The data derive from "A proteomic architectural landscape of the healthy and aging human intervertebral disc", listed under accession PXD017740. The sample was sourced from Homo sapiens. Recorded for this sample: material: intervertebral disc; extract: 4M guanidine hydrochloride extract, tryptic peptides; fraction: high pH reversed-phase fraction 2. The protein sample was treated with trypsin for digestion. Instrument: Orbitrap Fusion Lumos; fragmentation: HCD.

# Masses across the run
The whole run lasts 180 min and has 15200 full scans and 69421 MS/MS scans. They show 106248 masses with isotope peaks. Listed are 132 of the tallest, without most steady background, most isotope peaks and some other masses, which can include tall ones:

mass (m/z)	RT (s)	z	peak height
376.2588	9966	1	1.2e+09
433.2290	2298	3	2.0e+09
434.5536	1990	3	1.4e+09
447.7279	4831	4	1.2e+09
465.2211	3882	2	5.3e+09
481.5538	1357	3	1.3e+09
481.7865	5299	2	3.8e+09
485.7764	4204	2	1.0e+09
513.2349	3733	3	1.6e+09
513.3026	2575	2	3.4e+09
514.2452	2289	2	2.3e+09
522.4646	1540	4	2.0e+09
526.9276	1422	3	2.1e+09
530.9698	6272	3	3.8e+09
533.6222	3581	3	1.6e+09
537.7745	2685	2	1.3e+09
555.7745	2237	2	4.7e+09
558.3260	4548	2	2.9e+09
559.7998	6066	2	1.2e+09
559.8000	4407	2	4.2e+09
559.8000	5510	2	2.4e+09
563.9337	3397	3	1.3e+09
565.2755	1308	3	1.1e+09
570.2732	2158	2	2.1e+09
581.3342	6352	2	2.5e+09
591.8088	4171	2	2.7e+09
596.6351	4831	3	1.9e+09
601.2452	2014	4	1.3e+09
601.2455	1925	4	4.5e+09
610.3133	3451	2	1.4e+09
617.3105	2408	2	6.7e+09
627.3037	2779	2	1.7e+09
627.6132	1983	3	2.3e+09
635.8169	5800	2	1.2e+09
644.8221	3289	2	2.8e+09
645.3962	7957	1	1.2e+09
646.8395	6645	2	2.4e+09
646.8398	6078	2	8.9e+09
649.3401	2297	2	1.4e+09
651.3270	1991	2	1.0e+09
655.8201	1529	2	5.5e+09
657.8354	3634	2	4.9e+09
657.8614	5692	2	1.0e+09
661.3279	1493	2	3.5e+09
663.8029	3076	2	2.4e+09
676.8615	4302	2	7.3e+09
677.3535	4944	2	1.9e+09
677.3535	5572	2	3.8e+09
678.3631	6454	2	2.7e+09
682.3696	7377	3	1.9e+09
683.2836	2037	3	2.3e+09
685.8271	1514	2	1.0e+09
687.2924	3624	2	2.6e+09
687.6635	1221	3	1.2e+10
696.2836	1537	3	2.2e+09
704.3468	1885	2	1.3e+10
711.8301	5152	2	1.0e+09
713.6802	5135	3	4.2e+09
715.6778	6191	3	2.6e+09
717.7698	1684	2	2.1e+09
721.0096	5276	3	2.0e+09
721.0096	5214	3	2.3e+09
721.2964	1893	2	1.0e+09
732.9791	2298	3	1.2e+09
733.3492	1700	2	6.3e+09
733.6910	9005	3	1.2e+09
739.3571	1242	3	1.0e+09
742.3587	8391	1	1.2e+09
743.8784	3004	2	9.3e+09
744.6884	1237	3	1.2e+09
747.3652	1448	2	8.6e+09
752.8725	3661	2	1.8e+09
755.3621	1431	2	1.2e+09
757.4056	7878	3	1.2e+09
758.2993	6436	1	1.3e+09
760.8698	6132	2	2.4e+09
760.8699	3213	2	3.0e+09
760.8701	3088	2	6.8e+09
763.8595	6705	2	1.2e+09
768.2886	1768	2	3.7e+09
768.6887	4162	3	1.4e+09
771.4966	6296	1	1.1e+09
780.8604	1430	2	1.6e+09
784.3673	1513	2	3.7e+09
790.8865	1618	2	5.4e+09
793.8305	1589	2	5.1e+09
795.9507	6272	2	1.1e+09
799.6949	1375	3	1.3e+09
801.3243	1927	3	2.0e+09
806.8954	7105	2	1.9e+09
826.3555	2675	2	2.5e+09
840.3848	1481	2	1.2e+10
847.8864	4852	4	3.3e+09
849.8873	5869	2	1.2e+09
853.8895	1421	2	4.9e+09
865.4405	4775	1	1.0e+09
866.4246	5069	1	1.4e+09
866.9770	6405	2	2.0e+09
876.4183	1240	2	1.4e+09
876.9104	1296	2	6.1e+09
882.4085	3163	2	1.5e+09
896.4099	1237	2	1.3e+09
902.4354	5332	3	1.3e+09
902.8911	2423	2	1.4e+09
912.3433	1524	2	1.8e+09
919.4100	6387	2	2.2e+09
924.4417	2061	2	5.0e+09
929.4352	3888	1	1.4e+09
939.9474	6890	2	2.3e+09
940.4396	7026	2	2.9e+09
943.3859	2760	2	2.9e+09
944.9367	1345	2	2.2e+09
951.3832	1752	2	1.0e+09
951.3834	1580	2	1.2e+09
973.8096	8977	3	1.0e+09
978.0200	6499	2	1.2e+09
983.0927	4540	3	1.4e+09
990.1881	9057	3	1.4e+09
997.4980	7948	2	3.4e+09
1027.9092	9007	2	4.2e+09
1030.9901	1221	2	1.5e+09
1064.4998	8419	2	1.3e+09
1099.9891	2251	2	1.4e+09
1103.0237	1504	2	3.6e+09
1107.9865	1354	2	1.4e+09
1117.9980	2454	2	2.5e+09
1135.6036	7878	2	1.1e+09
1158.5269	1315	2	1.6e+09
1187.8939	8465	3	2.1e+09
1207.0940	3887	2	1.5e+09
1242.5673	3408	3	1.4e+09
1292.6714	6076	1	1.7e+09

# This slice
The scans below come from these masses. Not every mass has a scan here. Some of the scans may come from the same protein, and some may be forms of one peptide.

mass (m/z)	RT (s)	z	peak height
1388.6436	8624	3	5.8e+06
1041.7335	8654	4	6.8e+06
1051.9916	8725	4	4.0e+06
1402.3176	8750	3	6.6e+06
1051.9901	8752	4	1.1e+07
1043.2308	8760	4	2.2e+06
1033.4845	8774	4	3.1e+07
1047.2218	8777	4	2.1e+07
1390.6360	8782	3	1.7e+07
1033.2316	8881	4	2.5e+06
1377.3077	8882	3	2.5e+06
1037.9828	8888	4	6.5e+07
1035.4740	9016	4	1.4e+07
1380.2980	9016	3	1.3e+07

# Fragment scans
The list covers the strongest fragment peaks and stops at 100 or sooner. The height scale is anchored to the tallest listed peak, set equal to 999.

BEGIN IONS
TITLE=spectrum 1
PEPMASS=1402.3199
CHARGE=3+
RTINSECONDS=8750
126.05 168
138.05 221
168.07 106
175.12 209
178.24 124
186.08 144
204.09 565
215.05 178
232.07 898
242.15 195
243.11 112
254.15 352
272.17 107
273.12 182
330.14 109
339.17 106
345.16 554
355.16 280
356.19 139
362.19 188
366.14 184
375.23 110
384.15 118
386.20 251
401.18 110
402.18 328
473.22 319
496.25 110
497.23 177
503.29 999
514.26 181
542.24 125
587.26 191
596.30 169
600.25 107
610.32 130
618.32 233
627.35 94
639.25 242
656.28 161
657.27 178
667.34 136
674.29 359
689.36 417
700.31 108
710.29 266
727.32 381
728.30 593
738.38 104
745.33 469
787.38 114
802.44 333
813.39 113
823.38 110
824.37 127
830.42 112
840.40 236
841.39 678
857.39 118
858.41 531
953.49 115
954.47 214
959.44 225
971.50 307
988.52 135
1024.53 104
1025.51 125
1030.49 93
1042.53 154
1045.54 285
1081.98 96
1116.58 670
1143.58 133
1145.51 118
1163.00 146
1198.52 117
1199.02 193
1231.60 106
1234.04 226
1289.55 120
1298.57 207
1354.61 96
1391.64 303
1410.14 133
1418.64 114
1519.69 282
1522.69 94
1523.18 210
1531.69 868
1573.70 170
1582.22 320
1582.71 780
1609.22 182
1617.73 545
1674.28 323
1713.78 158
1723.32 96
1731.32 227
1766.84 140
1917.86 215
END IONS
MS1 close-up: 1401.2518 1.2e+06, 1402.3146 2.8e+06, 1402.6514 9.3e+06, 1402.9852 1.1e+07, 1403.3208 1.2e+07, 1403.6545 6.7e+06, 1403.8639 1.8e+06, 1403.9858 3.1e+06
Proposed peptide: AC[+57.0215]LQNSAIIATPEQLQAAYEDGFH[+57.0215]QC[+57.0215]DAGWLADQTVR (fairly high, 90%)
What each peak is: 175.12 y1 +R, 375.23 y3 +TV, 503.29 y4 +Q, 618.32 y5 +D, 689.36 y6 +A, 802.44 y7 +L, 988.52 y8 +W, 1045.54 y9 +G, 1116.58 y10 +A, 1231.60 y11 +D, 1391.64 y12 +C[+57.0215], 1519.69 y13 +Q, 1713.78 y14 +H[+57.0215], 857.39 y14++, 1917.86 y16 +GF, 959.44 y16++, 1163.00 y19++ +YED, 1198.52 y20++ +A, 1234.04 y21++ +A, 1354.61 y23++ +LQ, 1418.64 y24++ +Q, 1531.69 y26++ +PE, 1582.22 y27++ +T, 1617.73 y28++ +A, 1674.28 y29++ +I, 232.07 b2 +AC[+57.0215], 345.16 b3 +L, 473.22 b4 +Q, 587.26 b5 +N, 674.29 b6 +S, 745.33 b7 +A, 858.41 b8 +I, 971.50 b9 +I, 1042.53 b10 +A, 1143.58 b11 +T, 1609.22 b29++, 1289.55 y22-NH3++, 1522.69 y26-H2O++, 1523.18 y26-NH3++, 1573.70 y27-NH3++, 656.28 b6-H2O, 657.27 b6-NH3, 727.32 b7-H2O, 728.30 b7-NH3, 840.40 b8-H2O, 841.39 b8-NH3, 953.49 b9-H2O, 954.47 b9-NH3, 1024.53 b10-H2O, 1025.51 b10-NH3, 830.42 a8, 242.15 internal LQ, 243.11 internal QN, 273.12 internal NSA, 330.14 internal QNS, 355.16 internal PEQ, 356.19 internal LQN, 386.20 internal NSAI, 401.18 internal QNSA, 402.18 internal C[+57.0215]LQ, 596.30 internal PEQLQ, 667.34 internal PEQLQA, 1199.02 y20++ isotope, 1582.71 y27++ isotope

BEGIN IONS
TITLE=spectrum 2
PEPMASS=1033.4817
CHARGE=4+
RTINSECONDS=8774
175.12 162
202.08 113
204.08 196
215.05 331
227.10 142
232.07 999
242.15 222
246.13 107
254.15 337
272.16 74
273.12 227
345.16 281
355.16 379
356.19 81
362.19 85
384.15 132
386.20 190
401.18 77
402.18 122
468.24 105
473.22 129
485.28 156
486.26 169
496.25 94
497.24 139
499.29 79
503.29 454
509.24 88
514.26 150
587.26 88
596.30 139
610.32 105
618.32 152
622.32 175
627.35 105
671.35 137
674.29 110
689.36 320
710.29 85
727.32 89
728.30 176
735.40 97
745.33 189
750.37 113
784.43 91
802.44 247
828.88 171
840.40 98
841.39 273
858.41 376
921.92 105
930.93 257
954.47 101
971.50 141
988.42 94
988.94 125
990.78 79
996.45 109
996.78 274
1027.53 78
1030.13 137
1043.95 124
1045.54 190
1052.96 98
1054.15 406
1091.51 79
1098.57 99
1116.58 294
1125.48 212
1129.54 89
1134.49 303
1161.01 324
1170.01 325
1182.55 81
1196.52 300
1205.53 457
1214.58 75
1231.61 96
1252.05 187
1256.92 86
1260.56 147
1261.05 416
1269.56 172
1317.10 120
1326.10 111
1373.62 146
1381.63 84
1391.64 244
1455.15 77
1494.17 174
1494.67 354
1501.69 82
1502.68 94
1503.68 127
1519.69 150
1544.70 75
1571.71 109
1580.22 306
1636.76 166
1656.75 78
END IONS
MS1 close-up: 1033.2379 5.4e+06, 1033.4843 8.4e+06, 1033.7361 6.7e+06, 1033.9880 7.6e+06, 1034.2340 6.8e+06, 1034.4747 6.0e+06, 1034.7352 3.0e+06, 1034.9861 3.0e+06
Against scan 1, the neutral mass is about 74.04 Da lighter. Recurring here: scan 1's y5, y6, y7, y9, y10, y11, y12 and y13. Shifted by that mass, divided by the ion's charge: scan 1's y24++ to 1381.63, y26++ to 1494.67.
Proposed peptide: AC[+57.0215]LQNSAIIATPEQ[-17.0265]LQAAYEDGFHQC[+57.0215]DAGWLADQTVR (medium, 65%); or AC[+57.0215]LQNSAIIATPEQLQ[-17.0265]AAYEDGFHQC[+57.0215]DAGWLADQTVR (very low, 10%); or other (very low, 25%)
Too few site-determining ions to place the modification firmly.
What each peak is under the best match: 175.12 y1 +R, 503.29 y4 +QTV, 618.32 y5 +D, 689.36 y6 +A, 802.44 y7 +L, 1045.54 y9 +GW, 1116.58 y10 +A, 1231.61 y11 +D, 1391.64 y12 +C[+57.0215], 1519.69 y13 +Q, 1656.75 y14 +H, 828.88 y14++, 930.93 y16++ +GF, 1052.96 y18++ +ED, 1134.49 y19++ +Y, 1170.01 y20++ +A, 1205.53 y21++ +A, 1269.56 y22++ +Q, 1326.10 y23++ +L, 1381.63 y24++ +Q[-17.0265], 1494.67 y26++ +PE, 996.78 y26+++, 1054.15 y28+++ +AT, 232.07 b2 +AC[+57.0215], 345.16 b3 +L, 473.22 b4 +Q, 587.26 b5 +N, 674.29 b6 +S, 745.33 b7 +A, 858.41 b8 +I, 971.50 b9 +I, 485.28 y4-H2O, 486.26 y4-NH3, 671.35 y6-H2O, 784.43 y7-H2O, 1027.53 y9-H2O, 1098.57 y10-H2O, 1214.58 y11-NH3, 1373.62 y12-H2O, 1501.69 y13-H2O, 1502.68 y13-NH3, 921.92 y16-H2O++, 1043.95 y18-H2O++, 1125.48 y19-H2O++, 1161.01 y20-H2O++, 1196.52 y21-H2O++, 1260.56 y22-H2O++, 1261.05 y22-NH3++, 1317.10 y23-H2O++, 1571.71 y28-H2O++, 727.32 b7-H2O, 728.30 b7-NH3, 840.40 b8-H2O, 841.39 b8-NH3, 954.47 b9-NH3, 204.08 a2, 202.08 internal NS, 227.10 internal PE, 242.15 internal LQ, 254.15 internal SAI-H2O, 272.16 internal SAI, 273.12 internal NSA, 356.19 internal LQN, 386.20 internal NSAI, 401.18 internal QNSA, 402.18 internal C[+57.0215]LQ, 1503.68 y13-NH3 isotope

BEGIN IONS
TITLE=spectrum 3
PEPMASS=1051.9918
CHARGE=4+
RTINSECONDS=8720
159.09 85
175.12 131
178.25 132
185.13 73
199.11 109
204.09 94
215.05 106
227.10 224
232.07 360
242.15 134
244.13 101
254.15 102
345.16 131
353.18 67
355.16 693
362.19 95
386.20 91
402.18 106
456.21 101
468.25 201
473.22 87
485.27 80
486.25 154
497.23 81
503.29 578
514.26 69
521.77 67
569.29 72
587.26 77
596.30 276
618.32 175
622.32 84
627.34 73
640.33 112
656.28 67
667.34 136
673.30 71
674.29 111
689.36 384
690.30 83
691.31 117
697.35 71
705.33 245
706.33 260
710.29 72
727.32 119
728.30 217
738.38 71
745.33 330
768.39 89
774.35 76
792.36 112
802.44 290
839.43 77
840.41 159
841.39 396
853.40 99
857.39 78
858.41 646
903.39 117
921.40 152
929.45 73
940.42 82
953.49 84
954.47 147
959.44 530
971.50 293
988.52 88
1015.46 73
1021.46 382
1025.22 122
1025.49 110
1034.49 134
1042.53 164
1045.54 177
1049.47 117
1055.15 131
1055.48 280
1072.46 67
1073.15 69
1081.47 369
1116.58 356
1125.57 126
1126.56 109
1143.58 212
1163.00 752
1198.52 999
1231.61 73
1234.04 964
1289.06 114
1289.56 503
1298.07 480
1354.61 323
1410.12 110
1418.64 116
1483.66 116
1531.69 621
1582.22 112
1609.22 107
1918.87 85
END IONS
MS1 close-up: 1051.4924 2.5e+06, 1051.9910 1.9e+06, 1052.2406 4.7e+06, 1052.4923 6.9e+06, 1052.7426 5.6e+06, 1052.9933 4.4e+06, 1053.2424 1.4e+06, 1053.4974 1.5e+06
Same neutral mass as scan 1, at another charge. The peaks in common include scan 1's y16++, y19++, y20++, y21++, y23++, y24++, y26++ and y27++.
Proposed peptide: AC[+57.0215]LQNSAIIATPEQLQAAYEDGFH[+57.0215]QC[+57.0215]DAGWLADQTVR (medium, 70%); or other (very low, 30%)
What each peak is: 175.12 y1 +R, 503.29 y4 +QTV, 618.32 y5 +D, 689.36 y6 +A, 802.44 y7 +L, 988.52 y8 +W, 1045.54 y9 +G, 1116.58 y10 +A, 1231.61 y11 +D, 857.39 y14++ +H[+57.0215]QC[+57.0215], 959.44 y16++ +GF, 1081.47 y18++ +ED, 1163.00 y19++ +Y, 1198.52 y20++ +A, 1234.04 y21++ +A, 1298.07 y22++ +Q, 1354.61 y23++ +L, 1418.64 y24++ +Q, 1531.69 y26++ +PE, 1021.46 y26+++, 1582.22 y27++ +T, 1055.15 y27+++, 232.07 b2 +AC[+57.0215], 345.16 b3 +L, 473.22 b4 +Q, 587.26 b5 +N, 674.29 b6 +S, 745.33 b7 +A, 858.41 b8 +I, 971.50 b9 +I, 1042.53 b10 +A, 1143.58 b11 +T, 1609.22 b29++, 486.25 y8-NH3++, 1072.46 y18-H2O++, 1289.06 y22-H2O++, 1289.56 y22-NH3++, 1410.12 y24-NH3++, 656.28 b6-H2O, 727.32 b7-H2O, 728.30 b7-NH3, 840.41 b8-H2O, 841.39 b8-NH3, 953.49 b9-H2O, 954.47 b9-NH3, 1125.57 b11-H2O, 1126.56 b11-NH3, 185.13 internal AI, 199.11 internal TP, 227.10 internal PE, 242.15 internal LQ, 355.16 internal PEQ, 386.20 internal NSAI, 402.18 internal C[+57.0215]LQ, 456.21 internal TPEQ, 468.25 internal PEQL, 596.30 internal PEQLQ, 667.34 internal PEQLQA, 159.09 immonium W, 1055.48 y27+++ isotope

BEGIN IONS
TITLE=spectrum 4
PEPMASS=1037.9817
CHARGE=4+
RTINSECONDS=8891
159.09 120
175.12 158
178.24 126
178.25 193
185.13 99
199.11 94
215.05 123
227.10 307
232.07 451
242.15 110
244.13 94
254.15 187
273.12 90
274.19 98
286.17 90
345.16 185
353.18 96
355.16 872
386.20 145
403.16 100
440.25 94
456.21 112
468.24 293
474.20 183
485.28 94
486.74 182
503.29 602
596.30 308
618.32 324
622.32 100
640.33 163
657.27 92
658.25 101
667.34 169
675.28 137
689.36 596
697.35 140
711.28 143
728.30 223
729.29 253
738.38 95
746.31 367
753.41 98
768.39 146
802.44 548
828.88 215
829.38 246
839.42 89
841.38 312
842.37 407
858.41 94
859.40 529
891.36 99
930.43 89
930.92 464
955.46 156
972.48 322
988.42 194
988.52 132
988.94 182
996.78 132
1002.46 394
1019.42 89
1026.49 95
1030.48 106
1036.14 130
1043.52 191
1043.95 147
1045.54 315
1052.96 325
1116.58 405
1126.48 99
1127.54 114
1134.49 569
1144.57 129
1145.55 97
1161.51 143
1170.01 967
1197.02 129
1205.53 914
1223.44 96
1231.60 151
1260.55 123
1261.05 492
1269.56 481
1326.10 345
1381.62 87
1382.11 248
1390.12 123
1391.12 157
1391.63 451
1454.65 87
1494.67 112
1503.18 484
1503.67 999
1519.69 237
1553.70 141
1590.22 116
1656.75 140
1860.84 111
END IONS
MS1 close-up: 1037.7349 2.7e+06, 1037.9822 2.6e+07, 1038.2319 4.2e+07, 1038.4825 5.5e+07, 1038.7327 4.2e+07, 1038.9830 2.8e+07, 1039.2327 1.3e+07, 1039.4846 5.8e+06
Relative to scan 1, this peptide measures about 56.04 Da lighter. The peaks in common include that scan's y6, y7, y8, y9, y10, y11, y12 and y13.
Proposed peptide: AC[+57.0215]LQ[+0.9840]NSAIIATPEQLQAAYEDGFHQC[+57.0215]DAGWLADQTVR (fairly high, 85%); or AC[+57.0215]LQN[+0.9840]SAIIATPEQLQAAYEDGFHQC[+57.0215]DAGWLADQTVR (very low, 10%)
Too few site-determining ions to place the modification firmly.
What each peak is under the best match: 175.12 y1 +R, 274.19 y2 +V, 503.29 y4 +QT, 618.32 y5 +D, 689.36 y6 +A, 802.44 y7 +L, 988.52 y8 +W, 1045.54 y9 +G, 1116.58 y10 +A, 1231.60 y11 +D, 1391.63 y12 +C[+57.0215], 1519.69 y13 +Q, 1656.75 y14 +H, 828.88 y14++, 1860.84 y16 +GF, 930.92 y16++, 1052.96 y18++ +ED, 1134.49 y19++ +Y, 1170.01 y20++ +A, 1205.53 y21++ +A, 1269.56 y22++ +Q, 1326.10 y23++ +L, 1390.12 y24++ +Q, 1454.65 y25++ +E, 1503.18 y26++ +P, 1002.46 y26+++, 1553.70 y27++ +T, 1036.14 y27+++, 232.07 b2 +AC[+57.0215], 345.16 b3 +L, 474.20 b4 +Q[+0.9840], 675.28 b6 +NS, 746.31 b7 +A, 859.40 b8 +I, 972.48 b9 +I, 1043.52 b10 +A, 1144.57 b11 +T, 1043.95 y18-H2O++, 1197.02 y21-NH3++, 1260.55 y22-H2O++, 1261.05 y22-NH3++, 1381.62 y24-NH3++, 1494.67 y26-NH3++, 657.27 b6-H2O, 658.25 b6-NH3, 728.30 b7-H2O, 729.29 b7-NH3, 841.38 b8-H2O, 842.37 b8-NH3, 955.46 b9-NH3, 1026.49 b10-NH3, 1127.54 b11-NH3, 185.13 internal AI, 199.11 internal TP, 227.10 internal PE, 242.15 internal QL, 273.12 internal NSA, 286.17 internal IAT, 355.16 internal PEQ, 386.20 internal NSAI, 403.16 internal C[+57.0215]LQ[+0.9840], 456.21 internal TPEQ, 468.24 internal PEQL, 596.30 internal PEQLQ, 667.34 internal PEQLQA, 159.09 immonium W, 829.38 y14++ isotope, 1382.11 y24-NH3++ isotope, 1503.67 y26++ isotope

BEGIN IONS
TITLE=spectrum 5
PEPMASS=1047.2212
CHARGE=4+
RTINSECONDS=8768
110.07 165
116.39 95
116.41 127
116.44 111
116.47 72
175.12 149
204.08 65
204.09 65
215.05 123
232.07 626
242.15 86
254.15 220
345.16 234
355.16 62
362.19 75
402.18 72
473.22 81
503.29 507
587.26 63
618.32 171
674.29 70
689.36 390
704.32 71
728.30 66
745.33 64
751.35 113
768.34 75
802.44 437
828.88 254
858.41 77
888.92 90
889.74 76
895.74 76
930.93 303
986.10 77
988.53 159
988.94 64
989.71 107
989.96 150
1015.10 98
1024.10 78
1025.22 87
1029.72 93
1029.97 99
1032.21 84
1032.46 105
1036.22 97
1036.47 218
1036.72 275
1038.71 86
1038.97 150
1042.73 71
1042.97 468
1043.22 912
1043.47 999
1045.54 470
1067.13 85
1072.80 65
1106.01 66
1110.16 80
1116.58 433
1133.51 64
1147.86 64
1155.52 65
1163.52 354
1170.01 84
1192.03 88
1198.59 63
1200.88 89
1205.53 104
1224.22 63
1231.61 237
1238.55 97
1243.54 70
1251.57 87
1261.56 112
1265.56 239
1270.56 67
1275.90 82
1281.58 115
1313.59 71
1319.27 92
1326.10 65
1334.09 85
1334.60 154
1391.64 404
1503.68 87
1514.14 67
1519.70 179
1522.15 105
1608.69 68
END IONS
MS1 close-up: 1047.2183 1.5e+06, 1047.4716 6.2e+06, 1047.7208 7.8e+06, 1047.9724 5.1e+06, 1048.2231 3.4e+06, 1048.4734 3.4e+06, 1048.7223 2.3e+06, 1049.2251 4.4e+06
Relative to scan 1, the neutral mass is about 19.08 Da lighter. The peaks in common include scan 1's y5, y6, y7, y9, y10, y11, y12 and y13. Moved by the same mass, divided by the ion's charge: scan 1's y26++ to 1522.15.
Proposed peptide: AC[+57.0215]LQNSAIIATPEQLQAAYEDGFHQC[+57.0215]DAGWLADQTVR with a calcium ion in place of two protons (+37.947 Da) (unlocalised) (fairly high, 90%)
What each peak is: 175.12 y1 +R, 503.29 y4 +QTV, 618.32 y5 +D, 689.36 y6 +A, 802.44 y7 +L, 1045.54 y9 +GW, 1116.58 y10 +A, 1231.61 y11 +D, 1391.64 y12 +C[+57.0215], 1519.70 y13 +Q, 828.88 y14++ +H, 930.93 y16++ +GF, 1170.01 y20++, 1205.53 y21++ +A, 1326.10 y23++ +LQ, 1522.15 y26++ +PE[+37.9469]Q, 1015.10 y26+++, 1110.16 y29+++ +IAT, 1147.86 y30+++ +I, 1238.55 y33+++ +NSA, 232.07 b2 +AC[+57.0215], 345.16 b3 +L, 473.22 b4 +Q, 587.26 b5 +N, 674.29 b6 +S, 745.33 b7 +A, 858.41 b8 +I, 1334.09 b24++, 751.35 y13-H2O++, 728.30 b7-NH3, 204.08 a2, 1042.73 parent-H2O++++, 1042.97 parent-NH3++++, 242.15 internal LQ, 402.18 internal C[+57.0215]LQ, 110.07 immonium H, 1043.22 parent-NH3++++ isotope, 1043.47 parent-NH3++++ 2nd isotope, 1334.60 b24++ isotope

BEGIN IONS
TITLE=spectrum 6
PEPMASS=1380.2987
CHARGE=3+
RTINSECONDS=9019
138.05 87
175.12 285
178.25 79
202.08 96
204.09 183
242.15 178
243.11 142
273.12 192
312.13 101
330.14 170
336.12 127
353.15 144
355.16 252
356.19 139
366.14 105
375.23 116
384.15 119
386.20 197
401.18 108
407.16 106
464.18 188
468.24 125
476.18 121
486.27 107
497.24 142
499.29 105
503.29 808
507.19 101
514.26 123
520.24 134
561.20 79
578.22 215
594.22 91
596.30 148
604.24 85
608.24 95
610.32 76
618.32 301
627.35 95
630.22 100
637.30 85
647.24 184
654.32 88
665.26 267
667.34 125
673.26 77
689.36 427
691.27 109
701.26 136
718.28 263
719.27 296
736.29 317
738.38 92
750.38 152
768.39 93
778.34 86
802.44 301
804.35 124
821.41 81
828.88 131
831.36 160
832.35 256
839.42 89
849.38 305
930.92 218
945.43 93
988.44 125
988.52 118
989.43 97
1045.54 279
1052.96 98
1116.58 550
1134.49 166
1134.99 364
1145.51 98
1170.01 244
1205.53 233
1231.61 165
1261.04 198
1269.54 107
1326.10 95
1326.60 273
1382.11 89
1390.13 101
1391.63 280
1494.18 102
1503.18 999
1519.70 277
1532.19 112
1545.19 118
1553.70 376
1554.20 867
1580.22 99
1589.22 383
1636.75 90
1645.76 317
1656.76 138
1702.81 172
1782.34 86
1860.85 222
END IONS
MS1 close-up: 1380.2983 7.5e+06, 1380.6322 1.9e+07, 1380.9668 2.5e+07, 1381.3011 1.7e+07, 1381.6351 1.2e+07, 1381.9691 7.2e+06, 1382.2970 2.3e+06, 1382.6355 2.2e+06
Against scan 1, this peptide measures about 66.06 Da lighter. Recurring here: scan 1's y5, y6, y7, y8, y9, y10, y12 and y13.
Proposed peptide: AC[+47.9847]LQNSAIIATPEQLQAAYEDGFHQC[+57.0215]DAGWLADQTVR (fairly high, 85%); or other (very low, 15%)
What each peak is: 175.12 y1 +R, 375.23 y3 +TV, 503.29 y4 +Q, 618.32 y5 +D, 689.36 y6 +A, 802.44 y7 +L, 988.52 y8 +W, 1045.54 y9 +G, 1116.58 y10 +A, 1391.63 y12 +C[+57.0215]D, 1519.70 y13 +Q, 1656.76 y14 +H, 828.88 y14++, 1860.85 y16 +GF, 930.92 y16++, 988.44 y17++ +D, 1052.96 y18++ +E, 1134.49 y19++ +Y, 1170.01 y20++ +A, 1205.53 y21++ +A, 1326.10 y23++ +LQ, 1390.13 y24++ +Q, 1503.18 y26++ +PE, 1553.70 y27++ +T, 1589.22 y28++ +A, 1645.76 y29++ +I, 336.12 b3 +AC[+47.9847]L, 464.18 b4 +Q, 578.22 b5 +N, 665.26 b6 +S, 736.29 b7 +A, 849.38 b8 +I, 1231.61 b12, 486.27 y4-NH3, 1261.04 y22-NH3++, 1494.18 y26-H2O++, 1545.19 y27-NH3++, 1580.22 y28-H2O++, 1636.75 y29-H2O++, 561.20 b5-NH3, 647.24 b6-H2O, 718.28 b7-H2O, 719.27 b7-NH3, 831.36 b8-H2O, 832.35 b8-NH3, 945.43 b9-NH3, 202.08 internal NS, 242.15 internal LQ, 243.11 internal QN, 273.12 internal NSA, 312.13 internal QNS-H2O, 330.14 internal QNS, 355.16 internal PEQ, 356.19 internal LQN, 386.20 internal NSAI, 401.18 internal QNSA, 468.24 internal PEQL, 507.19 internal C[+47.9847]LQN, 596.30 internal PEQLQ, 667.34 internal PEQLQA, 1134.99 y19++ isotope, 1326.60 y23++ isotope, 1554.20 y27++ isotope

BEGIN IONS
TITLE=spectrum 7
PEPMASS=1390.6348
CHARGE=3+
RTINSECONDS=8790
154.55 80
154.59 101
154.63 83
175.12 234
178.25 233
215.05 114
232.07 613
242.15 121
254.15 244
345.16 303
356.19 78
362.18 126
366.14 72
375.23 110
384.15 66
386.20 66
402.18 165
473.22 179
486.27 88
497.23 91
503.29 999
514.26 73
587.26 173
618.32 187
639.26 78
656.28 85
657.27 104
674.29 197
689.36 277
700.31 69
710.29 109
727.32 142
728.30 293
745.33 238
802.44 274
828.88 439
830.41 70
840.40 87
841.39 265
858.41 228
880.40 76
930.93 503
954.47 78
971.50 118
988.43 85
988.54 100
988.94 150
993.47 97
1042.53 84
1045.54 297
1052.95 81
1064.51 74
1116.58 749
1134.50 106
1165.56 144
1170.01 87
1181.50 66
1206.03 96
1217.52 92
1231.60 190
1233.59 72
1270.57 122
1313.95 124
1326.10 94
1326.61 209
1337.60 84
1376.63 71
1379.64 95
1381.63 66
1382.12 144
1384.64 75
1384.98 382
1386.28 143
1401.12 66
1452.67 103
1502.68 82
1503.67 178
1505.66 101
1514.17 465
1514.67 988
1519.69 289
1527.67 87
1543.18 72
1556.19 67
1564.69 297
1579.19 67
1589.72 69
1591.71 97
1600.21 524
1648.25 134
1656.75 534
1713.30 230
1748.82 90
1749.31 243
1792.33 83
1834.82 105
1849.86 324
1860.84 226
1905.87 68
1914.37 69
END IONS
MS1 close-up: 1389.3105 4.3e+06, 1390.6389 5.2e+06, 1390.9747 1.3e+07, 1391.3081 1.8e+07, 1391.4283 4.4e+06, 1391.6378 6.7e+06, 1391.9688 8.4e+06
Relative to scan 1, the neutral mass is about 35.06 Da lighter. The peaks in common include that scan's y3, y4, y5, y6, y7, y9, y10 and y11. Moved by the same mass, divided by the ion's charge: scan 1's b29++ to 1591.71, y26++ to 1514.17, y27++ to 1564.69, y28++ to 1600.21.
Proposed peptide: AC[+57.0215]LQNSAIIATPEQLQAAYEDGFHQC[+57.0215]DAGWLADQTVR plus a sodium ion in place of a proton (+21.982 Da), site not determined (fairly high, 90%)
What each peak is: 175.12 y1 +R, 375.23 y3 +TV, 503.29 y4 +Q, 618.32 y5 +D, 689.36 y6 +A, 802.44 y7 +L, 1045.54 y9 +GW, 1116.58 y10 +A, 1231.60 y11 +D, 1656.75 y14 +HQC[+57.0215], 828.88 y14++, 1860.84 y16 +GF, 930.93 y16++, 988.43 y17++ +D, 1052.95 y18++ +E, 1134.50 y19++ +Y, 1170.01 y20++ +A, 1514.17 y26++, 1564.69 y27++ +T, 1600.21 y28++ +A, 1713.30 y30++ +II, 1748.82 y31++ +A, 1792.33 y32++ +S, 232.07 b2 +AC[+57.0215], 345.16 b3 +L, 473.22 b4 +Q, 587.26 b5 +N, 674.29 b6 +S, 745.33 b7 +A, 858.41 b8 +I, 971.50 b9 +I, 1042.53 b10 +A, 1326.10 b24++, 1527.67 b27++ +QC[+57.0215]D, 1591.71 b29++ +AG, 486.27 y4-NH3, 1505.66 y26-NH3++, 1556.19 y27-NH3++, 1648.25 y29-NH3++, 656.28 b6-H2O, 657.27 b6-NH3, 727.32 b7-H2O, 728.30 b7-NH3, 840.40 b8-H2O, 841.39 b8-NH3, 954.47 b9-NH3, 1381.63 b25-NH3++, 1384.64 parent-H2O+++, 242.15 internal LQ, 356.19 internal LQN, 386.20 internal NSAI, 402.18 internal C[+57.0215]LQ, 988.94 y17++ isotope, 1326.61 b24++ isotope, 1514.67 y26++ isotope, 1749.31 y31++ isotope

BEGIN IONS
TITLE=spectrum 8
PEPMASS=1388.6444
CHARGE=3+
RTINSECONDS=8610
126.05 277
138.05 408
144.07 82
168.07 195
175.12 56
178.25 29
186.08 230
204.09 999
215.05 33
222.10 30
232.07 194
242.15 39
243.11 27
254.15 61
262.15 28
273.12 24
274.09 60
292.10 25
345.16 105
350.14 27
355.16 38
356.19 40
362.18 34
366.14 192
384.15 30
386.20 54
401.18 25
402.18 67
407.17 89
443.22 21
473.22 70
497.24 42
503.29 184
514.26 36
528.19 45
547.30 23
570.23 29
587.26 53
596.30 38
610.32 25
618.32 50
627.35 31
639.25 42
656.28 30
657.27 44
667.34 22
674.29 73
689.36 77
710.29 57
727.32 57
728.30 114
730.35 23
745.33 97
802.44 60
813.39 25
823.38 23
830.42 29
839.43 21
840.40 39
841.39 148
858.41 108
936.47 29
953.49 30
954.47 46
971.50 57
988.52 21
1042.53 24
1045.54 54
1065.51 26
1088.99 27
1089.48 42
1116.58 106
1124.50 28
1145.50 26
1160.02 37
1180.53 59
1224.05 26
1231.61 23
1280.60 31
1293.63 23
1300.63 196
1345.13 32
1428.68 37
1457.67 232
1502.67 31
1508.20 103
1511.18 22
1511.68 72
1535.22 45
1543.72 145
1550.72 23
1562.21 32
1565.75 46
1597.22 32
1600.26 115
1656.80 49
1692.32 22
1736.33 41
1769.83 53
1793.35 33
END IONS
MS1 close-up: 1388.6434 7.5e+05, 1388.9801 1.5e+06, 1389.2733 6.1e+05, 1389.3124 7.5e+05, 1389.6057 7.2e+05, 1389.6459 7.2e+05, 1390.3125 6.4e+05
Against scan 1, this peptide measures about 41.03 Da lighter. Shared peaks include scan 1's y4, y5, y6, y7, y8, y9, y10 and y11. Moved by the same mass, divided by the ion's charge: that scan's y26++ to 1511.18, y28++ to 1597.22.
Proposed peptide: AC[+57.0215]LQNSAIIATP[+15.9949]EQLQAAYEDGFHQC[+57.0215]DAGWLADQTVR (low, 55%); or AC[+57.0215]LQNSAIIATPEQLQAAYEDGFH[+15.9949]QC[+57.0215]DAGWLADQTVR (very low, 5%); or other (low, 40%)
Too few site-determining ions to place the modification firmly.
What each peak is under the best match: 175.12 y1 +R, 503.29 y4 +QTV, 618.32 y5 +D, 689.36 y6 +A, 802.44 y7 +L, 988.52 y8 +W, 1045.54 y9 +G, 1116.58 y10 +A, 1231.61 y11 +D, 1511.18 y26++, 1597.22 y28++ +AT, 232.07 b2 +AC[+57.0215], 345.16 b3 +L, 473.22 b4 +Q, 587.26 b5 +N, 674.29 b6 +S, 745.33 b7 +A, 858.41 b8 +I, 971.50 b9 +I, 1042.53 b10 +A, 1502.67 y13-NH3, 570.23 b5-NH3, 656.28 b6-H2O, 657.27 b6-NH3, 727.32 b7-H2O, 728.30 b7-NH3, 840.40 b8-H2O, 841.39 b8-NH3, 953.49 b9-H2O, 954.47 b9-NH3, 830.42 a8, 273.12 internal NSA, 356.19 internal LQN, 386.20 internal NSAI, 401.18 internal QNSA, 402.18 internal C[+57.0215]LQ, 443.22 internal LQNS, 1511.68 y26++ isotope

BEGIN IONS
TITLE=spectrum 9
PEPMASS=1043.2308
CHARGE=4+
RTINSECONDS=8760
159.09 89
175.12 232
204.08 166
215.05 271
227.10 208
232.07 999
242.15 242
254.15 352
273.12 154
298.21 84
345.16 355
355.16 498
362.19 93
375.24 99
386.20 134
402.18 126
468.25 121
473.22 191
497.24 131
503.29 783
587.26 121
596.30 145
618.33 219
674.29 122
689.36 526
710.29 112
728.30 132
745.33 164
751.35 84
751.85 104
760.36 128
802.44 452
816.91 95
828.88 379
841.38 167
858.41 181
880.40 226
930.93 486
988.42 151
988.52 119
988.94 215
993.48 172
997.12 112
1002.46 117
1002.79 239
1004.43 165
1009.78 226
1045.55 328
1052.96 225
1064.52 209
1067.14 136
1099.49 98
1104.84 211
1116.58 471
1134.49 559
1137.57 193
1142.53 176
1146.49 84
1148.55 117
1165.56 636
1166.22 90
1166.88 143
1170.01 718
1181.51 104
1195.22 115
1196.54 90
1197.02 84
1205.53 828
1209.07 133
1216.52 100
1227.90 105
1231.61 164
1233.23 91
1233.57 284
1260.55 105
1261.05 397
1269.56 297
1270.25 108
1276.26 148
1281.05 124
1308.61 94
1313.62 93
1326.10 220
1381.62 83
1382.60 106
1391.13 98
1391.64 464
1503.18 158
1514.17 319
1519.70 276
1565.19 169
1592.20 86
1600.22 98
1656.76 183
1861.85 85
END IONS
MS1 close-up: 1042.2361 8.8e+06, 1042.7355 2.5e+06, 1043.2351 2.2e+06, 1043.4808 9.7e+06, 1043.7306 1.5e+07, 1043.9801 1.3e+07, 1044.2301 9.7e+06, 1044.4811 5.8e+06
The same neutral mass and time as scan 7, whose y14++, y16++, y17++, y18++, y19++, y20++, y26++ and y28++ are here too. So it is probably the same peptide, though this scan can't settle it alone.
Proposed peptide: no reliable match

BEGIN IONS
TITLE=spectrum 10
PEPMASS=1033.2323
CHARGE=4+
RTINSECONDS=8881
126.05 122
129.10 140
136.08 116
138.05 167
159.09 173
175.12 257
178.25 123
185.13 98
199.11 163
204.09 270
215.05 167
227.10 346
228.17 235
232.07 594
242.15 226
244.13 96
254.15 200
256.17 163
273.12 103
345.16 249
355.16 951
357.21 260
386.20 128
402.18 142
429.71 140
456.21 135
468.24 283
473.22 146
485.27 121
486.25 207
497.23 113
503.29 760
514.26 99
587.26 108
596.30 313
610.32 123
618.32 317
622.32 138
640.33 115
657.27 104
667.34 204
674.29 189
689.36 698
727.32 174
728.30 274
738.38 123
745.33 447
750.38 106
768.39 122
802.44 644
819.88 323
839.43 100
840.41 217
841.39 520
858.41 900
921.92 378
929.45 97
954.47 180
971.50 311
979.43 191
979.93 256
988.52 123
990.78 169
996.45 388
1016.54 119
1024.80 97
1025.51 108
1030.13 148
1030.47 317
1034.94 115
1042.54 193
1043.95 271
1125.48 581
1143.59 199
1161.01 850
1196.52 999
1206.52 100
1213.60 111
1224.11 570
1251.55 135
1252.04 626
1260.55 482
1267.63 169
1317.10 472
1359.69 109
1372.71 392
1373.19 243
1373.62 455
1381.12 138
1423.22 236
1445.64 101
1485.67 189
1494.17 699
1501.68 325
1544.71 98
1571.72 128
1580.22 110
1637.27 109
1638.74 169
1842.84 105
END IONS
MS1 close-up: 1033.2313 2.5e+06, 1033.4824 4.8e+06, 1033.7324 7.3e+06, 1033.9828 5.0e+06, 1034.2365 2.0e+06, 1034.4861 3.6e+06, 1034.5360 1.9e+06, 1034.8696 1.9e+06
Compared with scan 1, this peptide measures about 75.04 Da lighter. Shared peaks include that scan's b10, b11, y1, y4, y5, y6, y7 and y8. Moved by the same mass, divided by the ion's charge: that scan's b29++ to 1571.72, y14 to 1638.74, y14++ to 819.88, y16 to 1842.84, y16++ to 921.92.
Proposed peptide: AC[+57.0215]LQNSAIIATPEQLQAAYEDGFHQC[+57.0215]D[-18.0106]AGWLADQTVR (fairly high, 85%); or other (very low, 15%)
What each peak is: 175.12 y1 +R, 503.29 y4 +QTV, 618.32 y5 +D, 689.36 y6 +A, 802.44 y7 +L, 988.52 y8 +W, 1213.60 y11 +D[-18.0106]AG, 1373.62 y12 +C[+57.0215], 1501.68 y13 +Q, 1638.74 y14 +H, 819.88 y14++, 1842.84 y16 +GF, 921.92 y16++, 979.43 y17++ +D, 1043.95 y18++ +E, 1125.48 y19++ +Y, 1161.01 y20++ +A, 1196.52 y21++ +A, 1260.55 y22++ +Q, 1317.10 y23++ +L, 1381.12 y24++ +Q, 1445.64 y25++ +E, 1494.17 y26++ +P, 996.45 y26+++, 1544.71 y27++ +T, 1030.13 y27+++, 1580.22 y28++ +A, 232.07 b2 +AC[+57.0215], 345.16 b3 +L, 473.22 b4 +Q, 587.26 b5 +N, 674.29 b6 +S, 745.33 b7 +A, 858.41 b8 +I, 971.50 b9 +I, 1042.54 b10 +A, 1143.59 b11 +T, 1571.72 b29++, 486.25 y8-NH3++, 1034.94 y18-H2O++, 1251.55 y22-H2O++, 1252.04 y22-NH3++, 1485.67 y26-NH3++, 657.27 b6-NH3, 727.32 b7-H2O, 728.30 b7-NH3, 840.41 b8-H2O, 841.39 b8-NH3, 954.47 b9-NH3, 1025.51 b10-NH3, 185.13 internal AI, 199.11 internal TP, 227.10 internal PE, 242.15 internal LQ, 273.12 internal NSA, 355.16 internal PEQ, 386.20 internal NSAI, 402.18 internal C[+57.0215]LQ, 456.21 internal TPEQ, 468.24 internal PEQL, 596.30 internal PEQLQ, 667.34 internal PEQLQA, 136.08 immonium Y, 159.09 immonium W, 979.93 y17++ isotope, 1030.47 y27+++ isotope

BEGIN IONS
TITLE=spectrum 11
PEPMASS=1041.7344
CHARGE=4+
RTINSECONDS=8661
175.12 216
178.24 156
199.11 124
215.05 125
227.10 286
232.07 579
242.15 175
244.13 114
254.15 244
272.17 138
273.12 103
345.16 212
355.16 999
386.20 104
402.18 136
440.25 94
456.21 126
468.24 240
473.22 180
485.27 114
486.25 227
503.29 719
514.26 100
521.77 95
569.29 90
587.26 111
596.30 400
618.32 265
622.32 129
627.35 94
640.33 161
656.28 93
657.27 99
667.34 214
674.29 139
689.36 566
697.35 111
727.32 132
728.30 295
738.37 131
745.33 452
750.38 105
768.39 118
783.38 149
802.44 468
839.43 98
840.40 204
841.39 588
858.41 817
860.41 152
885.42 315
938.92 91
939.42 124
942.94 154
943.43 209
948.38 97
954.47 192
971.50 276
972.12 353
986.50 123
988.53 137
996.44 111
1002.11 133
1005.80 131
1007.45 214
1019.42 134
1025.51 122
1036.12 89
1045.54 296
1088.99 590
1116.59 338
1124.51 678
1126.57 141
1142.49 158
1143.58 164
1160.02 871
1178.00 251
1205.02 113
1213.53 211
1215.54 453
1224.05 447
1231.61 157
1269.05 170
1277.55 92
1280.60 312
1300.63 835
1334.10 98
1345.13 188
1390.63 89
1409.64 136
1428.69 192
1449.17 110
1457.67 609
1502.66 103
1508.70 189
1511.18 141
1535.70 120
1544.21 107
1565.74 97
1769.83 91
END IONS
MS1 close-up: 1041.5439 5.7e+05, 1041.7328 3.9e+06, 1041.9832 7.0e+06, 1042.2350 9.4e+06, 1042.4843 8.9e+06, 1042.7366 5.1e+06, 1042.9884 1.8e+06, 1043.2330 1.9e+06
Compared with scan 1, this peptide measures about 41.03 Da lighter. Recurring here: scan 1's y4, y5, y6, y7, y8, y9, y10 and y11. Moved by the same mass, divided by the ion's charge: scan 1's y16++ to 938.92, y19++ to 1142.49, y20++ to 1178.00, y21++ to 1213.53, y23++ to 1334.10.
Proposed peptide: AC[+57.0215]LQNSAIIATPEQLQAAYEDGFH[+15.9949]QC[+57.0215]DAGWLADQTVR (medium, 70%); or other (very low, 30%)
What each peak is: 175.12 y1 +R, 503.29 y4 +QTV, 618.32 y5 +D, 689.36 y6 +A, 802.44 y7 +L, 988.53 y8 +W, 1045.54 y9 +G, 1116.59 y10 +A, 1231.61 y11 +D, 938.92 y16++, 996.44 y17++ +D, 1142.49 y19++ +YE, 1178.00 y20++ +A, 1213.53 y21++ +A, 1277.55 y22++ +Q, 1334.10 y23++ +L, 1511.18 y26++ +PEQ, 232.07 b2 +AC[+57.0215], 345.16 b3 +L, 473.22 b4 +Q, 587.26 b5 +N, 674.29 b6 +S, 745.33 b7 +A, 858.41 b8 +I, 971.50 b9 +I, 1143.58 b11 +AT, 486.25 y8-NH3++, 1502.66 y13-NH3, 1205.02 y21-NH3++, 1269.05 y22-NH3++, 656.28 b6-H2O, 657.27 b6-NH3, 727.32 b7-H2O, 728.30 b7-NH3, 840.40 b8-H2O, 841.39 b8-NH3, 954.47 b9-NH3, 1025.51 b10-NH3, 199.11 internal TP, 227.10 internal PE, 242.15 internal LQ, 273.12 internal NSA, 355.16 internal PEQ, 386.20 internal NSAI, 402.18 internal C[+57.0215]LQ, 456.21 internal TPEQ, 468.24 internal PEQL, 596.30 internal PEQLQ, 667.34 internal PEQLQA, 939.42 y16++ isotope

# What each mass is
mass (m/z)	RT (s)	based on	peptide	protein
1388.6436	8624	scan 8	AC[+57.0215]LQNSAIIATP[+15.9949]EQLQAAYEDGFHQC[+57.0215]DAGWLADQTVR (uncertain)	ACAN, if the peptide is right
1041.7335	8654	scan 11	AC[+57.0215]LQNSAIIATPEQLQAAYEDGFH[+15.9949]QC[+57.0215]DAGWLADQTVR (uncertain)	ACAN, if the peptide is right
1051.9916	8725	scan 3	AC[+57.0215]LQNSAIIATPEQLQAAYEDGFH[+57.0215]QC[+57.0215]DAGWLADQTVR (uncertain)	ACAN, if the peptide is right
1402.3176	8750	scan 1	AC[+57.0215]LQNSAIIATPEQLQAAYEDGFH[+57.0215]QC[+57.0215]DAGWLADQTVR	ACAN
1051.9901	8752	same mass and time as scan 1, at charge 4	AC[+57.0215]LQNSAIIATPEQLQAAYEDGFH[+57.0215]QC[+57.0215]DAGWLADQTVR	ACAN
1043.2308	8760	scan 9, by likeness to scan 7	AC[+57.0215]LQNSAIIATPEQLQAAYEDGFHQC[+57.0215]DAGWLADQTVR plus a sodium ion in place of a proton (+21.982 Da), site not determined	ACAN
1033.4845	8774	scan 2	AC[+57.0215]LQNSAIIATPEQ[-17.0265]LQAAYEDGFHQC[+57.0215]DAGWLADQTVR (uncertain)	ACAN, if the peptide is right
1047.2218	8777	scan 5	AC[+57.0215]LQNSAIIATPEQLQAAYEDGFHQC[+57.0215]DAGWLADQTVR with a calcium ion in place of two protons (+37.947 Da); the site is not settled	ACAN
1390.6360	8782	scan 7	AC[+57.0215]LQNSAIIATPEQLQAAYEDGFHQC[+57.0215]DAGWLADQTVR plus a sodium ion in place of a proton (+21.982 Da), site not determined	ACAN
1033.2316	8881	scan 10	AC[+57.0215]LQNSAIIATPEQLQAAYEDGFHQC[+57.0215]D[-18.0106]AGWLADQTVR	ACAN
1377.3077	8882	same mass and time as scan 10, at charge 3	AC[+57.0215]LQNSAIIATPEQLQAAYEDGFHQC[+57.0215]D[-18.0106]AGWLADQTVR	ACAN
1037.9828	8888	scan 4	AC[+57.0215]LQ[+0.9840]NSAIIATPEQLQAAYEDGFHQC[+57.0215]DAGWLADQTVR (site uncertain)	ACAN
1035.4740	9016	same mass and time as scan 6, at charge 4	AC[+47.9847]LQNSAIIATPEQLQAAYEDGFHQC[+57.0215]DAGWLADQTVR	ACAN
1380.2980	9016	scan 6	AC[+47.9847]LQNSAIIATPEQLQAAYEDGFHQC[+57.0215]DAGWLADQTVR	ACAN